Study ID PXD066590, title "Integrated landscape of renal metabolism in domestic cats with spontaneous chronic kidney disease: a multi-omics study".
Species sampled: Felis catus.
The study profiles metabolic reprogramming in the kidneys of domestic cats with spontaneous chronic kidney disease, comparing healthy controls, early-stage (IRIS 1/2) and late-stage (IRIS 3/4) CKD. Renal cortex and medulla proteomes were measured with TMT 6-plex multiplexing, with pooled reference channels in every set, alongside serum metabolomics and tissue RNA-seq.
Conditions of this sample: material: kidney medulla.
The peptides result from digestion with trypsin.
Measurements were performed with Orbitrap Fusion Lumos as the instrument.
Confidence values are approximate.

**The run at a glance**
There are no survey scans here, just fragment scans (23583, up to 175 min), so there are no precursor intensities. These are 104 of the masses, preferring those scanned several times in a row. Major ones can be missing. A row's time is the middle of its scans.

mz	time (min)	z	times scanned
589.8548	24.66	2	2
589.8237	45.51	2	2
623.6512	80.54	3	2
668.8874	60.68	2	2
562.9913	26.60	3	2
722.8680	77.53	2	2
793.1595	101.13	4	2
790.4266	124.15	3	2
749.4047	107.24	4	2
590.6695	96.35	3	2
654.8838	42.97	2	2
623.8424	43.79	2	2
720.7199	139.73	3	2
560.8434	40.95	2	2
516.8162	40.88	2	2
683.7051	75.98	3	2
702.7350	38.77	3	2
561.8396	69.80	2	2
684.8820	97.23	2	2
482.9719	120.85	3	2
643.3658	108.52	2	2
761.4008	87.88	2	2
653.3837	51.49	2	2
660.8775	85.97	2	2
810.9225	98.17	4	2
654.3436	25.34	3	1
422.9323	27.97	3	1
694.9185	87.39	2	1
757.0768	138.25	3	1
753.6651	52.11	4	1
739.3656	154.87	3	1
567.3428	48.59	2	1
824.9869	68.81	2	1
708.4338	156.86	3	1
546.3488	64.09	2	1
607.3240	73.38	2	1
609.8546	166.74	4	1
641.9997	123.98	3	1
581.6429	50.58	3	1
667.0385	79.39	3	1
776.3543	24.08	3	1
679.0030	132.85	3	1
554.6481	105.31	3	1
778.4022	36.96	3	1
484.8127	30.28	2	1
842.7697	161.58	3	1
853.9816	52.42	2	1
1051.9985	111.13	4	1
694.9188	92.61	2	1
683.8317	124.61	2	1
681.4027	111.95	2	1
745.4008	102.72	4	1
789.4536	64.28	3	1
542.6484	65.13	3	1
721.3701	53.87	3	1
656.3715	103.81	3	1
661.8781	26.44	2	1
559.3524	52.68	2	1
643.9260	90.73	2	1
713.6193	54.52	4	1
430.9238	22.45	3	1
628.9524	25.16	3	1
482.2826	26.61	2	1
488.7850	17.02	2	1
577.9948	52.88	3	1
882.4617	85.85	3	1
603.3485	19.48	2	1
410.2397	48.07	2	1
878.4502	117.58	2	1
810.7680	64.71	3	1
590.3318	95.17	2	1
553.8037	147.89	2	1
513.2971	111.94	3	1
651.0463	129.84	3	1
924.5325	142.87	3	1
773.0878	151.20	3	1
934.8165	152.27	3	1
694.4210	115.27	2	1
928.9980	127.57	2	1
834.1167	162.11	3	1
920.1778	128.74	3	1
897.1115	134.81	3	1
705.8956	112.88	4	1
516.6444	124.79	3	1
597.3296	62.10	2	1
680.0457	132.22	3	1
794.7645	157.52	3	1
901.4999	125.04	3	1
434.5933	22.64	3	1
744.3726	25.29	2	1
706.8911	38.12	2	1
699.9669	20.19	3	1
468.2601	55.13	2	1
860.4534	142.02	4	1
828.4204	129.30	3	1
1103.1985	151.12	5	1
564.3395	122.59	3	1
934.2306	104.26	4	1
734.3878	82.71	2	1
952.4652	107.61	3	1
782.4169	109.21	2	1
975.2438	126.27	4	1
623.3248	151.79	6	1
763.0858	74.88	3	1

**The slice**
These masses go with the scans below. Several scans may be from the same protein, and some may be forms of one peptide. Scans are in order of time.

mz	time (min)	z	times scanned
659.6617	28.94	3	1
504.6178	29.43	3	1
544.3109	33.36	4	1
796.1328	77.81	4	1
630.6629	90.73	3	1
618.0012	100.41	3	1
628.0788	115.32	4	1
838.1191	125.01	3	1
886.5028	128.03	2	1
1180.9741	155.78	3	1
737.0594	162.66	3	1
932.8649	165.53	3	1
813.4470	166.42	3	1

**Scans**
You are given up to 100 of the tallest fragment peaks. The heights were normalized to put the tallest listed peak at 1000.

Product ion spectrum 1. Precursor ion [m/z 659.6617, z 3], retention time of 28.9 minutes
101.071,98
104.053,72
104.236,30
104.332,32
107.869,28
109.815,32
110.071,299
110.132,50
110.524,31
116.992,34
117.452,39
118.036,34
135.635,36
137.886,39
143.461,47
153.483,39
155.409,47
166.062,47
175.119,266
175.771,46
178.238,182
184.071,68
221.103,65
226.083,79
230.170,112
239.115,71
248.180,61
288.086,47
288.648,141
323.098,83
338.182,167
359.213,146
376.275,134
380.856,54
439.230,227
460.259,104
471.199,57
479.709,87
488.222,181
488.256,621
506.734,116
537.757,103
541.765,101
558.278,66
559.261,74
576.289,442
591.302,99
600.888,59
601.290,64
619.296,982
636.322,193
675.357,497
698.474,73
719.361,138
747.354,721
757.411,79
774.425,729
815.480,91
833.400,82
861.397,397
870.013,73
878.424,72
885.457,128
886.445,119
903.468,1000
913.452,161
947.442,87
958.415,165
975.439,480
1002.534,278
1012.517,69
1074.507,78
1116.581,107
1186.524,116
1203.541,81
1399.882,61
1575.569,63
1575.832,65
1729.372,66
Match: [TMT6plex]-EEMQNNVEVVHTYR (99%)
Identified fragments:
  175.119 y1 +R
  338.182 y2 +Y
  439.230 y3 +T
  576.289 y4 +H
  288.648 y4(2+)
  675.357 y5 +V
  774.425 y6 +V
  903.468 y7 +E
  1002.534 y8 +V
  1116.581 y9 +N
  359.213 b1 +[TMT6plex]-E
  488.256 b2 +E
  619.296 b3 +M
  747.354 b4 +Q
  861.397 b5 +N
  975.439 b6 +N
  1074.507 b7 +V
  1203.541 b8 +E
  558.278 y4-H2O
  559.261 y4-NH3
  885.457 y7-H2O
  886.445 y7-NH3
  601.290 b3-H2O
  958.415 b6-NH3
  1186.524 b8-NH3
  460.259 a2
  591.302 a3
  719.361 a4
  833.400 a5
  947.442 a6
  221.103 HT-H2O internal
  239.115 HT internal
  101.071 Imm-Q
  104.053 Imm-M
  110.071 Imm-H
  230.170 tag ion

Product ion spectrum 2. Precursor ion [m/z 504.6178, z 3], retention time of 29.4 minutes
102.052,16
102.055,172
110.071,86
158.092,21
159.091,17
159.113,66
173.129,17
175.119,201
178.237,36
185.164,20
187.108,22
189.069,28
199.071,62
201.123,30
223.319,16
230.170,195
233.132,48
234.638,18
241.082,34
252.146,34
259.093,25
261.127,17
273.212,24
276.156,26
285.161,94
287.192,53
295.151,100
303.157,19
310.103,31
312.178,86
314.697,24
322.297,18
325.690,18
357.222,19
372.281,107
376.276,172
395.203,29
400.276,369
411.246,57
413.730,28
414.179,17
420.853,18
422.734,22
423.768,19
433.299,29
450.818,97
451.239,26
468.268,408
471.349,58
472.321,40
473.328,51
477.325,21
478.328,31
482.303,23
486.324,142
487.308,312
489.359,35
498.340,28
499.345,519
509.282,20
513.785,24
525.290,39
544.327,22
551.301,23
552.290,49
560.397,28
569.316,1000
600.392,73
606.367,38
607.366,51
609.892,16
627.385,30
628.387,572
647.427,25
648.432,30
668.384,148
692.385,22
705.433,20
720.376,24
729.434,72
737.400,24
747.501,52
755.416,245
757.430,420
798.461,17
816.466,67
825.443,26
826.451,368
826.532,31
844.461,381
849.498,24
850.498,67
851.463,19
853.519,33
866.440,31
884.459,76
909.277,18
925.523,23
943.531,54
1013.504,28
Match: [TMT6plex]-GIVEESVTGVHR (99%)
Identified fragments:
  175.119 y1 +R
  312.178 y2 +H
  411.246 y3 +V
  468.268 y4 +G
  234.638 y4(2+)
  569.316 y5 +T
  285.161 y5(2+)
  668.384 y6 +V
  755.416 y7 +S
  884.459 y8 +E
  1013.504 y9 +E
  287.192 b1 +[TMT6plex]-G
  400.276 b2 +I
  499.345 b3 +V
  628.387 b4 +E
  757.430 b5 +E
  844.461 b6 +S
  943.531 b7 +V
  158.092 y1-NH3
  295.151 y2-NH3
  451.239 y4-NH3
  551.301 y5-H2O
  552.290 y5-NH3
  276.156 y5-H2O(2+)
  325.690 y6-H2O(2+)
  737.400 y7-H2O
  866.440 y8-H2O
  826.451 b6-H2O
  925.523 b7-H2O
  372.281 a2
  471.349 a3
  600.392 a4
  729.434 a5
  816.466 a6
  159.113 SV-CO internal
  173.129 VT-CO internal
  187.108 SV internal
  201.123 VT internal
  241.082 EE-H2O internal
  259.093 EE internal
  395.203 TGVH internal
  102.055 Imm-E
  110.071 Imm-H
  230.170 tag ion

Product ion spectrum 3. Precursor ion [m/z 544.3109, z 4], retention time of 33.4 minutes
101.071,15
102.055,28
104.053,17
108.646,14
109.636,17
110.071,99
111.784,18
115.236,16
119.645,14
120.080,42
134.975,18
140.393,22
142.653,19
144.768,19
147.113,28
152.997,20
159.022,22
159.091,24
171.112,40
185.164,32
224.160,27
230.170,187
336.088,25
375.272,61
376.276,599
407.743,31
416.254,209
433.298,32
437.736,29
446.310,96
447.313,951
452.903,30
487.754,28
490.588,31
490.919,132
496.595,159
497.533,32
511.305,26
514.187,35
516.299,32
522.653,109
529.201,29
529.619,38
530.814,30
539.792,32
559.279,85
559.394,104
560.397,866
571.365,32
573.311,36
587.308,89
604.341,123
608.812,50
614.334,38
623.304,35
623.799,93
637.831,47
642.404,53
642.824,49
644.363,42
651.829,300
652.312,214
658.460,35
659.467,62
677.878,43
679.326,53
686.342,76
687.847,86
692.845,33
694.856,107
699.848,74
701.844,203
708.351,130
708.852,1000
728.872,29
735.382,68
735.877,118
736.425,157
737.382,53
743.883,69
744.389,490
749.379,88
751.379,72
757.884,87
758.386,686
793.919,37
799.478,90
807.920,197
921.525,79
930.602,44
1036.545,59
Match: LGETYK[TMT6plex]DHENVVIAK[TMT6plex] (99%)
Identified fragments:
  376.276 y1 +K[TMT6plex]
  447.313 y2 +A
  224.160 y2(2+)
  560.397 y3 +I
  659.467 y4 +V
  171.112 b2 +LG
  921.525 b6
  1036.545 b7 +D
  587.308 b8(2+) +H
  651.829 b9(2+) +E
  708.852 b10(2+) +N
  758.386 b11(2+) +V
  807.920 b12(2+) +V
  642.824 b9-H2O(2+)
  699.848 b10-H2O(2+)
  749.379 b11-H2O(2+)
  102.055 Imm-E
  110.071 Imm-H
  230.170 tag ion

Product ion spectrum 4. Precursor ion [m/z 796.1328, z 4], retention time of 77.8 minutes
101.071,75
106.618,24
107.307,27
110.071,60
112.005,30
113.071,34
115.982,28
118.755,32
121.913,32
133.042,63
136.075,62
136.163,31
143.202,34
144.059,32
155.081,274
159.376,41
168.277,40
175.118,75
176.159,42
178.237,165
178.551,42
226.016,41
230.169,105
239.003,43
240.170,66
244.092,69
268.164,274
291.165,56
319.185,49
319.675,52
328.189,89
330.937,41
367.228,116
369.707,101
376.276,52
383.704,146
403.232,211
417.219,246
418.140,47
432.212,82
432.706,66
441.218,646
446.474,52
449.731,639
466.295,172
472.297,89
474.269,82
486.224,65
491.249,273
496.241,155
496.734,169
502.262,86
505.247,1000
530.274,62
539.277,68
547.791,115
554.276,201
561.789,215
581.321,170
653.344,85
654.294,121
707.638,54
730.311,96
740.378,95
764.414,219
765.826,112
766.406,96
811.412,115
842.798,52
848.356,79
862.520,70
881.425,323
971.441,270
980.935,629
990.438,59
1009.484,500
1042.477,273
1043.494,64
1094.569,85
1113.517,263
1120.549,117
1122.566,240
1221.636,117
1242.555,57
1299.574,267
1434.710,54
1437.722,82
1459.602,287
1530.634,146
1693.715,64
Match: unknown

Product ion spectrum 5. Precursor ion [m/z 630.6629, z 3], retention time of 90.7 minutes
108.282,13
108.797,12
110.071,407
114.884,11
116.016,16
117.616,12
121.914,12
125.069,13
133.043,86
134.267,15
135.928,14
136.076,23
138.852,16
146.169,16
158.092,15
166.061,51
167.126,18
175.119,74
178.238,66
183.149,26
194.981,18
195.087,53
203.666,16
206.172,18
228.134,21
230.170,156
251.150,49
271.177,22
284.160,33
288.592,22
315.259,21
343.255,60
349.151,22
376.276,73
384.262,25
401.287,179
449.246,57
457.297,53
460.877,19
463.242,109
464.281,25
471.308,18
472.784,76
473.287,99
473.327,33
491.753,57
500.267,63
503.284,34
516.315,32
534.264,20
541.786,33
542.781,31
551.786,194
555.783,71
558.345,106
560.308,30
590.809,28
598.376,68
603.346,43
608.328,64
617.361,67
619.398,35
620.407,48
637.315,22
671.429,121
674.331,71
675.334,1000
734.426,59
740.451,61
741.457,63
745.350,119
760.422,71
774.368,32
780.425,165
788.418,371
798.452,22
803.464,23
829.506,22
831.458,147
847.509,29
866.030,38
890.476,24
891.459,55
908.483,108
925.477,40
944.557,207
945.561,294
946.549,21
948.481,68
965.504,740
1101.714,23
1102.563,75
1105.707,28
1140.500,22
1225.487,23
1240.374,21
Match: [TMT6plex]-IC[Carbamidomethyl]GDIHGQYTDLLR (99%)
Identified fragments:
  175.119 y1 +R
  401.287 y3 +LL
  516.315 y4 +D
  617.361 y5 +T
  780.425 y6 +Y
  908.483 y7 +Q
  965.504 y8 +G
  1102.563 y9 +H
  551.786 y9(2+)
  608.328 y10(2+) +I
  774.368 y13(2+) +C[Carbamidomethyl]GD
  343.255 b1 +[TMT6plex]-I
  503.284 b2 +C[Carbamidomethyl]
  560.308 b3 +G
  675.334 b4 +D
  788.418 b5 +I
  925.477 b6 +H
  463.242 b6(2+)
  491.753 b7(2+) +G
  555.783 b8(2+) +Q
  637.315 b9(2+) +Y
  745.350 b11(2+) +TD
  158.092 y1-NH3
  271.177 y2-NH3
  384.262 y3-NH3
  890.476 y7-H2O
  891.459 y7-NH3
  948.481 y8-NH3
  542.781 y9-H2O(2+)
  315.259 a1
  760.422 a5
  195.087 HG internal
  251.150 IH internal
  349.151 GQY internal
  110.071 Imm-H
  133.043 Imm-C(cam)
  136.076 Imm-Y
  230.170 tag ion

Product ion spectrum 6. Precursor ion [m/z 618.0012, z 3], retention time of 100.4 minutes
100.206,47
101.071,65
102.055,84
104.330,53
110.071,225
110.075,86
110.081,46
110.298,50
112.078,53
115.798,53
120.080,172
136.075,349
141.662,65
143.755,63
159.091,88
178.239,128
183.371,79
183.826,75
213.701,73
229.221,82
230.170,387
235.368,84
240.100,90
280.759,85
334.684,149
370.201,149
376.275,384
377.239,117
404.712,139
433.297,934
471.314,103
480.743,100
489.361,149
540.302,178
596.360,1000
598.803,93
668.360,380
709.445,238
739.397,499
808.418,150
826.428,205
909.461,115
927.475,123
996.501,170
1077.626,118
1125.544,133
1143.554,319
Match: [TMT6plex]-FYQASTSELYGK[TMT6plex] (99%)
Identified fragments:
  376.275 y1 +K[TMT6plex]
  433.297 y2 +G
  596.360 y3 +Y
  709.445 y4 +L
  377.239 b1 +[TMT6plex]-F
  540.302 b2 +Y
  668.360 b3 +Q
  739.397 b4 +A
  826.428 b5 +S
  927.475 b6 +T
  1143.554 b8 +SE
  808.418 b5-H2O
  909.461 b6-H2O
  996.501 b7-H2O
  1125.544 b8-H2O
  101.071 Imm-Q
  102.055 Imm-E
  120.080 Imm-F
  136.075 Imm-Y
  230.170 tag ion

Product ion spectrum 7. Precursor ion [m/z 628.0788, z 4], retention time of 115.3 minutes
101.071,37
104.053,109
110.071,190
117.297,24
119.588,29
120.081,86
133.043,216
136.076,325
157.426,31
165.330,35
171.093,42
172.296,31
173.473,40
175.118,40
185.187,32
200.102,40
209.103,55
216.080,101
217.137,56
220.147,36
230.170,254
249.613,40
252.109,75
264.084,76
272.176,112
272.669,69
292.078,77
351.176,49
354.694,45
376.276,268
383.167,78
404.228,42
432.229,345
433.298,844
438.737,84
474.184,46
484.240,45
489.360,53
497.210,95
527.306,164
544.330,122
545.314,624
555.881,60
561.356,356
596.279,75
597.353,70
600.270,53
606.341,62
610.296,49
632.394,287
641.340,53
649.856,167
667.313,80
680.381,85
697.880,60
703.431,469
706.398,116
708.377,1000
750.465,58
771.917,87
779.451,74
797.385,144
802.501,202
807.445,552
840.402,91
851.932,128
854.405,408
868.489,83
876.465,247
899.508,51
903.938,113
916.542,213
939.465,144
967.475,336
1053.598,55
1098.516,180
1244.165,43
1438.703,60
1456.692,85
Match: [TMT6plex]-SDIYVC[Carbamidomethyl]MISSAHNVAAQGK[TMT6plex] (99%)
Identified fragments:
  376.276 y1 +K[TMT6plex]
  433.298 y2 +G
  561.356 y3 +Q
  632.394 y4 +A
  703.431 y5 +A
  802.501 y6 +V
  916.542 y7 +N
  1053.598 y8 +H
  527.306 y8(2+)
  606.341 y10(2+) +SA
  649.856 y11(2+) +S
  706.398 y12(2+) +I
  771.917 y13(2+) +M
  851.932 y14(2+) +C[Carbamidomethyl]
  432.229 b2 +[TMT6plex]-SD
  545.314 b3 +I
  708.377 b4 +Y
  807.445 b5 +V
  967.475 b6 +C[Carbamidomethyl]
  1098.516 b7 +M
  1456.692 b11
  797.385 b12(2+) +H
  854.405 b13(2+) +N
  903.938 b14(2+) +V
  939.465 b15(2+) +A
  544.330 y3-NH3
  272.669 y3-NH3(2+)
  899.508 y7-NH3
  641.340 y11-NH3(2+)
  697.880 y12-NH3(2+)
  1438.703 b11-H2O
  680.381 a4
  779.451 a5
  200.102 AQ internal
  209.103 AH internal
  252.109 HN internal
  264.084 C[Carbamidomethyl]M-CO internal
  292.078 C[Carbamidomethyl]M internal
  351.176 HNV internal
  383.167 SSAH internal
  101.071 Imm-Q
  104.053 Imm-M
  110.071 Imm-H
  133.043 Imm-C(cam)
  136.076 Imm-Y
  230.170 tag ion

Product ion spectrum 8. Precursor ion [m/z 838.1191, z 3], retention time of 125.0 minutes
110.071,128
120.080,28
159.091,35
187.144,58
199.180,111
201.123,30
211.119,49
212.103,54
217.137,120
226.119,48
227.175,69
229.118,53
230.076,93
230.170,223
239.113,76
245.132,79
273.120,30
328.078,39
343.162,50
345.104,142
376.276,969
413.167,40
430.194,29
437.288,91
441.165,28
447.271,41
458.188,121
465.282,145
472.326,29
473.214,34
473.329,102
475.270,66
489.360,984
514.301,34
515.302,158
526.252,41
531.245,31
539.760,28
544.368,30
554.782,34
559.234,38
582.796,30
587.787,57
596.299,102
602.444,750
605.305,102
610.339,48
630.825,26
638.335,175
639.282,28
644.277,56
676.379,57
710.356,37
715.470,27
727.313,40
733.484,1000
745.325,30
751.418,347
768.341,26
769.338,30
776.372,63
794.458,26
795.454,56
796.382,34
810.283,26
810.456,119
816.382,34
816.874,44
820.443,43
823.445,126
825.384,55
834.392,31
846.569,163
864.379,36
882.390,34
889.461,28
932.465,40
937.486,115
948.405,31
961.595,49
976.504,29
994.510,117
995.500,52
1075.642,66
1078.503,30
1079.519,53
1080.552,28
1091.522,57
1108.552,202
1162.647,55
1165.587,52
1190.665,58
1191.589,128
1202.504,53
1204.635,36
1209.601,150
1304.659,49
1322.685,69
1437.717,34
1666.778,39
Match: IITHPNFNGNTLDNDIMLIK[TMT6plex] (99%)
Identified fragments:
  376.276 y1 +K[TMT6plex]
  489.360 y2 +I
  602.444 y3 +L
  733.484 y4 +M
  846.569 y5 +I
  961.595 y6 +D
  1075.642 y7 +N
  1190.665 y8 +D
  227.175 b2 +II
  465.282 b4 +TH
  676.379 b6 +PN
  823.445 b7 +F
  937.486 b8 +N
  994.510 b9 +G
  1108.552 b10 +N
  554.782 b10(2+)
  1209.601 b11 +T
  605.305 b11(2+)
  1322.685 b12 +L
  1437.717 b13 +D
  1666.778 b15 +ND
  715.470 y4-H2O
  447.271 b4-H2O
  976.504 b9-H2O
  1091.522 b10-NH3
  1191.589 b11-H2O
  596.299 b11-H2O(2+)
  710.356 b13-H2O(2+)
  825.384 b15-NH3(2+)
  199.180 a2
  437.288 a4
  795.454 a7
  1080.552 a10
  201.123 LD-CO internal
  211.119 TH-CO internal
  212.103 PN internal
  217.137 IM-CO internal
  229.118 LD internal
  230.076 DN internal
  239.113 TH internal
  245.132 IM internal
  273.120 GNT internal
  343.162 LDN internal
  345.104 DND internal
  458.188 LDND internal
  473.214 PNFN internal
  644.277 PNFNGN internal
  110.071 Imm-H
  120.080 Imm-F
  230.170 tag ion

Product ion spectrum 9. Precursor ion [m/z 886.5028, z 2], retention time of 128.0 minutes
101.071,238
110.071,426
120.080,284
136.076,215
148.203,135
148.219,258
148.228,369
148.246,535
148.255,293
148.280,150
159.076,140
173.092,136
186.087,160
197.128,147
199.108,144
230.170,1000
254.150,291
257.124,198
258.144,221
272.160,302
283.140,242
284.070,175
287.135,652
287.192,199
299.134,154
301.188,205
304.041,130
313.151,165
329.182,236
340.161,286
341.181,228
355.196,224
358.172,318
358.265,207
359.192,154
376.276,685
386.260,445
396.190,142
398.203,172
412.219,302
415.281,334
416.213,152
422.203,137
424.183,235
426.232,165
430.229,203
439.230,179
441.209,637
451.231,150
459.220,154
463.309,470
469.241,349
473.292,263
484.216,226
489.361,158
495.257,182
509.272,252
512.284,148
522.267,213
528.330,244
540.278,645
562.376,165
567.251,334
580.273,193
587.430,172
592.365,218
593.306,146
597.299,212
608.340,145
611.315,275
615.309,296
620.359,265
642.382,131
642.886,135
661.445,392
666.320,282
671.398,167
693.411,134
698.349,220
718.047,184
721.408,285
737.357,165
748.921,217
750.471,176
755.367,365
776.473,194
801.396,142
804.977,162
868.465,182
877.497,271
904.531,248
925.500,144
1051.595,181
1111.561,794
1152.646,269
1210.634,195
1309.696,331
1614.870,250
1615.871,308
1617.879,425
Match: [TMT6plex]-GVSFTFGADVVSK[TMT6plex] (99%)
Identified fragments:
  376.276 y1 +K[TMT6plex]
  463.309 y2 +S
  562.376 y3 +V
  661.445 y4 +V
  776.473 y5 +D
  904.531 y7 +GA
  1051.595 y8 +F
  1152.646 y9 +T
  287.192 b1 +[TMT6plex]-G
  386.260 b2 +V
  473.292 b3 +S
  620.359 b4 +F
  721.408 b5 +T
  925.500 b7 +FG
  1111.561 b9 +AD
  1210.634 b10 +V
  1309.696 b11 +V
  358.265 a2
  592.365 a4
  693.411 a5
  877.497 prec-H2O(2+)
  396.190 FTF internal
  120.080 Imm-F
  230.170 tag ion

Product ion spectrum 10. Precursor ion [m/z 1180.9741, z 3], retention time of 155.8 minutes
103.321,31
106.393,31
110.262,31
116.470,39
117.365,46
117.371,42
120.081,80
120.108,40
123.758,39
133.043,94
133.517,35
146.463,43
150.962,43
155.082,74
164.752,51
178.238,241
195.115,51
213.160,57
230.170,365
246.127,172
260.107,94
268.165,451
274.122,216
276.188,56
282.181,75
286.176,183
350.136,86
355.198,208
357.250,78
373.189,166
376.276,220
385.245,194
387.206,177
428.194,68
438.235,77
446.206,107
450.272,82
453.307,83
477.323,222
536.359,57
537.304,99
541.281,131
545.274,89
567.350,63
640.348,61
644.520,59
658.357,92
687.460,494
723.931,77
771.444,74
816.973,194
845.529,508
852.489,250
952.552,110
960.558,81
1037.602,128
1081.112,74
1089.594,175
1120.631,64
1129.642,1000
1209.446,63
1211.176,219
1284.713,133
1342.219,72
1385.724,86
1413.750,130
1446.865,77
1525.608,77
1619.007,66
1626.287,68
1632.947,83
Match: ATLVC[Carbamidomethyl]LISDFYPSGLTVAWK[TMT6plex]EDGTPITK[TMT6plex] (99%)
Identified fragments:
  376.276 y1 +K[TMT6plex]
  477.323 y2 +T
  687.460 y4 +PI
  845.529 y6 +GT
  960.558 y7 +D
  1089.594 y8 +E
  1446.865 y9 +K[TMT6plex]
  723.931 y9(2+)
  1632.947 y10 +W
  816.973 y10(2+)
  852.489 y11(2+) +A
  952.552 y13(2+) +TV
  1037.602 y15(2+) +GL
  1081.112 y16(2+) +S
  1129.642 y17(2+) +P
  1211.176 y18(2+) +Y
  1284.713 y19(2+) +F
  1342.219 y20(2+) +D
  1385.724 y21(2+) +S
  286.176 b3 +ATL
  385.245 b4 +V
  545.274 b5 +C[Carbamidomethyl]
  658.357 b6 +L
  771.444 b7 +I
  1120.631 y17-H2O(2+)
  155.082 b2-H2O
  268.165 b3-H2O
  640.348 b6-H2O
  357.250 a4
  213.160 LV internal
  246.127 C[Carbamidomethyl]L-CO internal
  260.107 VC[Carbamidomethyl] internal
  274.122 C[Carbamidomethyl]L internal
  350.136 SDF internal
  355.198 PSGL internal
  373.189 LVC[Carbamidomethyl] internal
  387.206 C[Carbamidomethyl]LI internal
  120.081 Imm-F
  133.043 Imm-C(cam)
  230.170 tag ion

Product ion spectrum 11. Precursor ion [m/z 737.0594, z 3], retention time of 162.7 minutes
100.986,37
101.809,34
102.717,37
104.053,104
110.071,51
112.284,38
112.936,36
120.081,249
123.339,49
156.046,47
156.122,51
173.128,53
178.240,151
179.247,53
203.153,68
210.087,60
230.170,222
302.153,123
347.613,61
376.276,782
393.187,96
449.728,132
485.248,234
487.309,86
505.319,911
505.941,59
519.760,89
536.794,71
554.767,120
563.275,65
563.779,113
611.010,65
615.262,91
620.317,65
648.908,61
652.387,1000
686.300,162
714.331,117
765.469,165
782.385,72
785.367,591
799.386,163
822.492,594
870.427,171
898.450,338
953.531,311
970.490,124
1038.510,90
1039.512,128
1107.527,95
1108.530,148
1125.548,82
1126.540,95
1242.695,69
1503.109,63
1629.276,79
Match: VPSTEAEALASSLMGLFEK[TMT6plex] (99%)
Identified fragments:
  376.276 y1 +K[TMT6plex]
  505.319 y2 +E
  652.387 y3 +F
  765.469 y4 +L
  822.492 y5 +G
  953.531 y6 +M
  714.331 b7
  785.367 b8 +A
  898.450 b9 +L
  487.309 y2-H2O
  1038.510 b11-H2O
  1125.548 b12-H2O
  302.153 LMG internal
  615.262 PSTEAE internal
  104.053 Imm-M
  120.081 Imm-F
  230.170 tag ion

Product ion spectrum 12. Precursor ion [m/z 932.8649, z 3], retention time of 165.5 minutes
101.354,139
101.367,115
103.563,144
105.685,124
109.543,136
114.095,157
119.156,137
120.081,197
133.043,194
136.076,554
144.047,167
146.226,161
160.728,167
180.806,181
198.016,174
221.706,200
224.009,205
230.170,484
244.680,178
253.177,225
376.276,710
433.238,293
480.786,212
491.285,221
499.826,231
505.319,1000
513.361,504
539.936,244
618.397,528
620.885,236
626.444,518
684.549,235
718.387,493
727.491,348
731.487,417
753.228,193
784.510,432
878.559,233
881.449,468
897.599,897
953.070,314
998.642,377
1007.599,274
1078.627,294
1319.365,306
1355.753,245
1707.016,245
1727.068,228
Match: [TMT6plex]-VALITGITGQDGSYLAEFLLEK[TMT6plex] (99%)
Identified fragments:
  376.276 y1 +K[TMT6plex]
  505.319 y2 +E
  618.397 y3 +L
  731.487 y4 +L
  878.559 y5 +F
  1007.599 y6 +E
  1078.627 y7 +A
  513.361 b3 +[TMT6plex]-VAL
  626.444 b4 +I
  727.491 b5 +T
  784.510 b6 +G
  897.599 b7 +I
  998.642 b8 +T
  1355.753 b12
  120.081 Imm-F
  136.076 Imm-Y
  230.170 tag ion

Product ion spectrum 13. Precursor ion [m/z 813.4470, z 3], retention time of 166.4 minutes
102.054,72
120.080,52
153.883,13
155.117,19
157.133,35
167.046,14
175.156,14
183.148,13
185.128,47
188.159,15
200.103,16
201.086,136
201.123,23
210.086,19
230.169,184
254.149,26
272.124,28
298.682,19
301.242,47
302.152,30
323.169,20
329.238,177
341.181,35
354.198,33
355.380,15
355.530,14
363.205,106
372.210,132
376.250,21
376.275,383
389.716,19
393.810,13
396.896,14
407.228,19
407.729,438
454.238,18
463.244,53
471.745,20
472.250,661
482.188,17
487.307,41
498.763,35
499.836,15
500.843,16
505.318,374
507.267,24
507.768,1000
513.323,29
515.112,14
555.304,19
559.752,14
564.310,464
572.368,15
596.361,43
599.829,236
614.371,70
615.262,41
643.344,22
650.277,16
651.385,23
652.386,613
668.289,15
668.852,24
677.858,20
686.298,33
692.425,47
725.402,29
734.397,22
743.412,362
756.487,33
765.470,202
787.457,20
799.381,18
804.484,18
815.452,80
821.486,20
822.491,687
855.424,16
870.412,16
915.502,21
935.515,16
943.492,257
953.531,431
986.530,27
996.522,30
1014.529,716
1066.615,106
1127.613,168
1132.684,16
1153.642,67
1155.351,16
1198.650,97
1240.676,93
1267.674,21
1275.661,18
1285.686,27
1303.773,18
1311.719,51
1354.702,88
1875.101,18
Against scan 11, this peptide measures about 229.16 Da heavier. Shared peaks include scan 11's y1, y2, y3, y4, y5 and y6. Moved by the same mass: scan 11's b7 to 943.492, b8 to 1014.529, b9 to 1127.613.
Match: [TMT6plex]-VPSTEAEALASSLMGLFEK[TMT6plex] (99%)
Identified fragments:
  376.275 y1 +K[TMT6plex]
  505.318 y2 +E
  652.386 y3 +F
  765.470 y4 +L
  822.491 y5 +G
  953.531 y6 +M
  1066.615 y7 +L
  1153.642 y8 +S
  1240.676 y9 +S
  1311.719 y10 +A
  329.238 b1 +[TMT6plex]-V
  513.323 b3 +PS
  614.371 b4 +T
  743.412 b5 +E
  943.492 b7 +AE
  1014.529 b8 +A
  1127.613 b9 +L
  1198.650 b10 +A
  1285.686 b11 +S
  487.307 y2-H2O
  804.484 y5-H2O
  935.515 y6-H2O
  596.361 b4-H2O
  725.402 b5-H2O
  996.522 b8-H2O
  1267.674 b11-H2O
  1354.702 b12-H2O
  301.242 a1
  915.502 a7
  986.530 a8
  157.133 AL-CO internal
  185.128 AL internal
  201.086 EA internal
  201.123 SL internal
  272.124 AEA internal
  302.152 LMG internal
  615.262 PSTEAE internal
  102.054 Imm-E
  120.080 Imm-F
  230.169 tag ion

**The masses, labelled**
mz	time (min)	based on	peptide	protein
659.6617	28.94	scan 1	[TMT6plex]-EEMQNNVEVVHTYR	NDRG1
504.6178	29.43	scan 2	[TMT6plex]-GIVEESVTGVHR	AHCYL2
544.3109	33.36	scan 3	LGETYK[TMT6plex]DHENVVIAK[TMT6plex]	P4HB
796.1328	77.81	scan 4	unknown	-
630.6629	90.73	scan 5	[TMT6plex]-IC[Carbamidomethyl]GDIHGQYTDLLR	PPP1CB
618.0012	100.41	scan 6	[TMT6plex]-FYQASTSELYGK[TMT6plex]	GMDS
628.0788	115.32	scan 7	[TMT6plex]-SDIYVC[Carbamidomethyl]MISSAHNVAAQGK[TMT6plex]	GDI2
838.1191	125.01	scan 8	IITHPNFNGNTLDNDIMLIK[TMT6plex]	Trypsin (P00761) of Sus scrofa, a contaminant
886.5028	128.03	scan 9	[TMT6plex]-GVSFTFGADVVSK[TMT6plex]	PPP1CB
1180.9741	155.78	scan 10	ATLVC[Carbamidomethyl]LISDFYPSGLTVAWK[TMT6plex]EDGTPITK[TMT6plex]	Ig lambda variable (A0A291NHA2)
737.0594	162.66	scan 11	VPSTEAEALASSLMGLFEK[TMT6plex]	GDI2
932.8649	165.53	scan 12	[TMT6plex]-VALITGITGQDGSYLAEFLLEK[TMT6plex]	GMDS
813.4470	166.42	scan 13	[TMT6plex]-VPSTEAEALASSLMGLFEK[TMT6plex]	GDI2

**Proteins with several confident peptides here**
- Scans 5 and 9: 2 peptides of Serine/threonine-protein phosphatase (PPP1CB, A0ABI7XAS6). These scans cover residues 60-73 and 221-233 of its 333 residues.
- Scans 6 and 12: 2 peptides of GDP-mannose 4,6-dehydratase (GMDS, A0ABI7ZTM2). These scans cover residues 25-46 and 150-161 of its 372 residues.
- Scans 7, 11 and 13: 2 peptides of Rab GDP dissociation inhibitor (GDI2, A0ABI7Y7N5). These scans cover residues 119-137 and 330-348 of its 445 residues.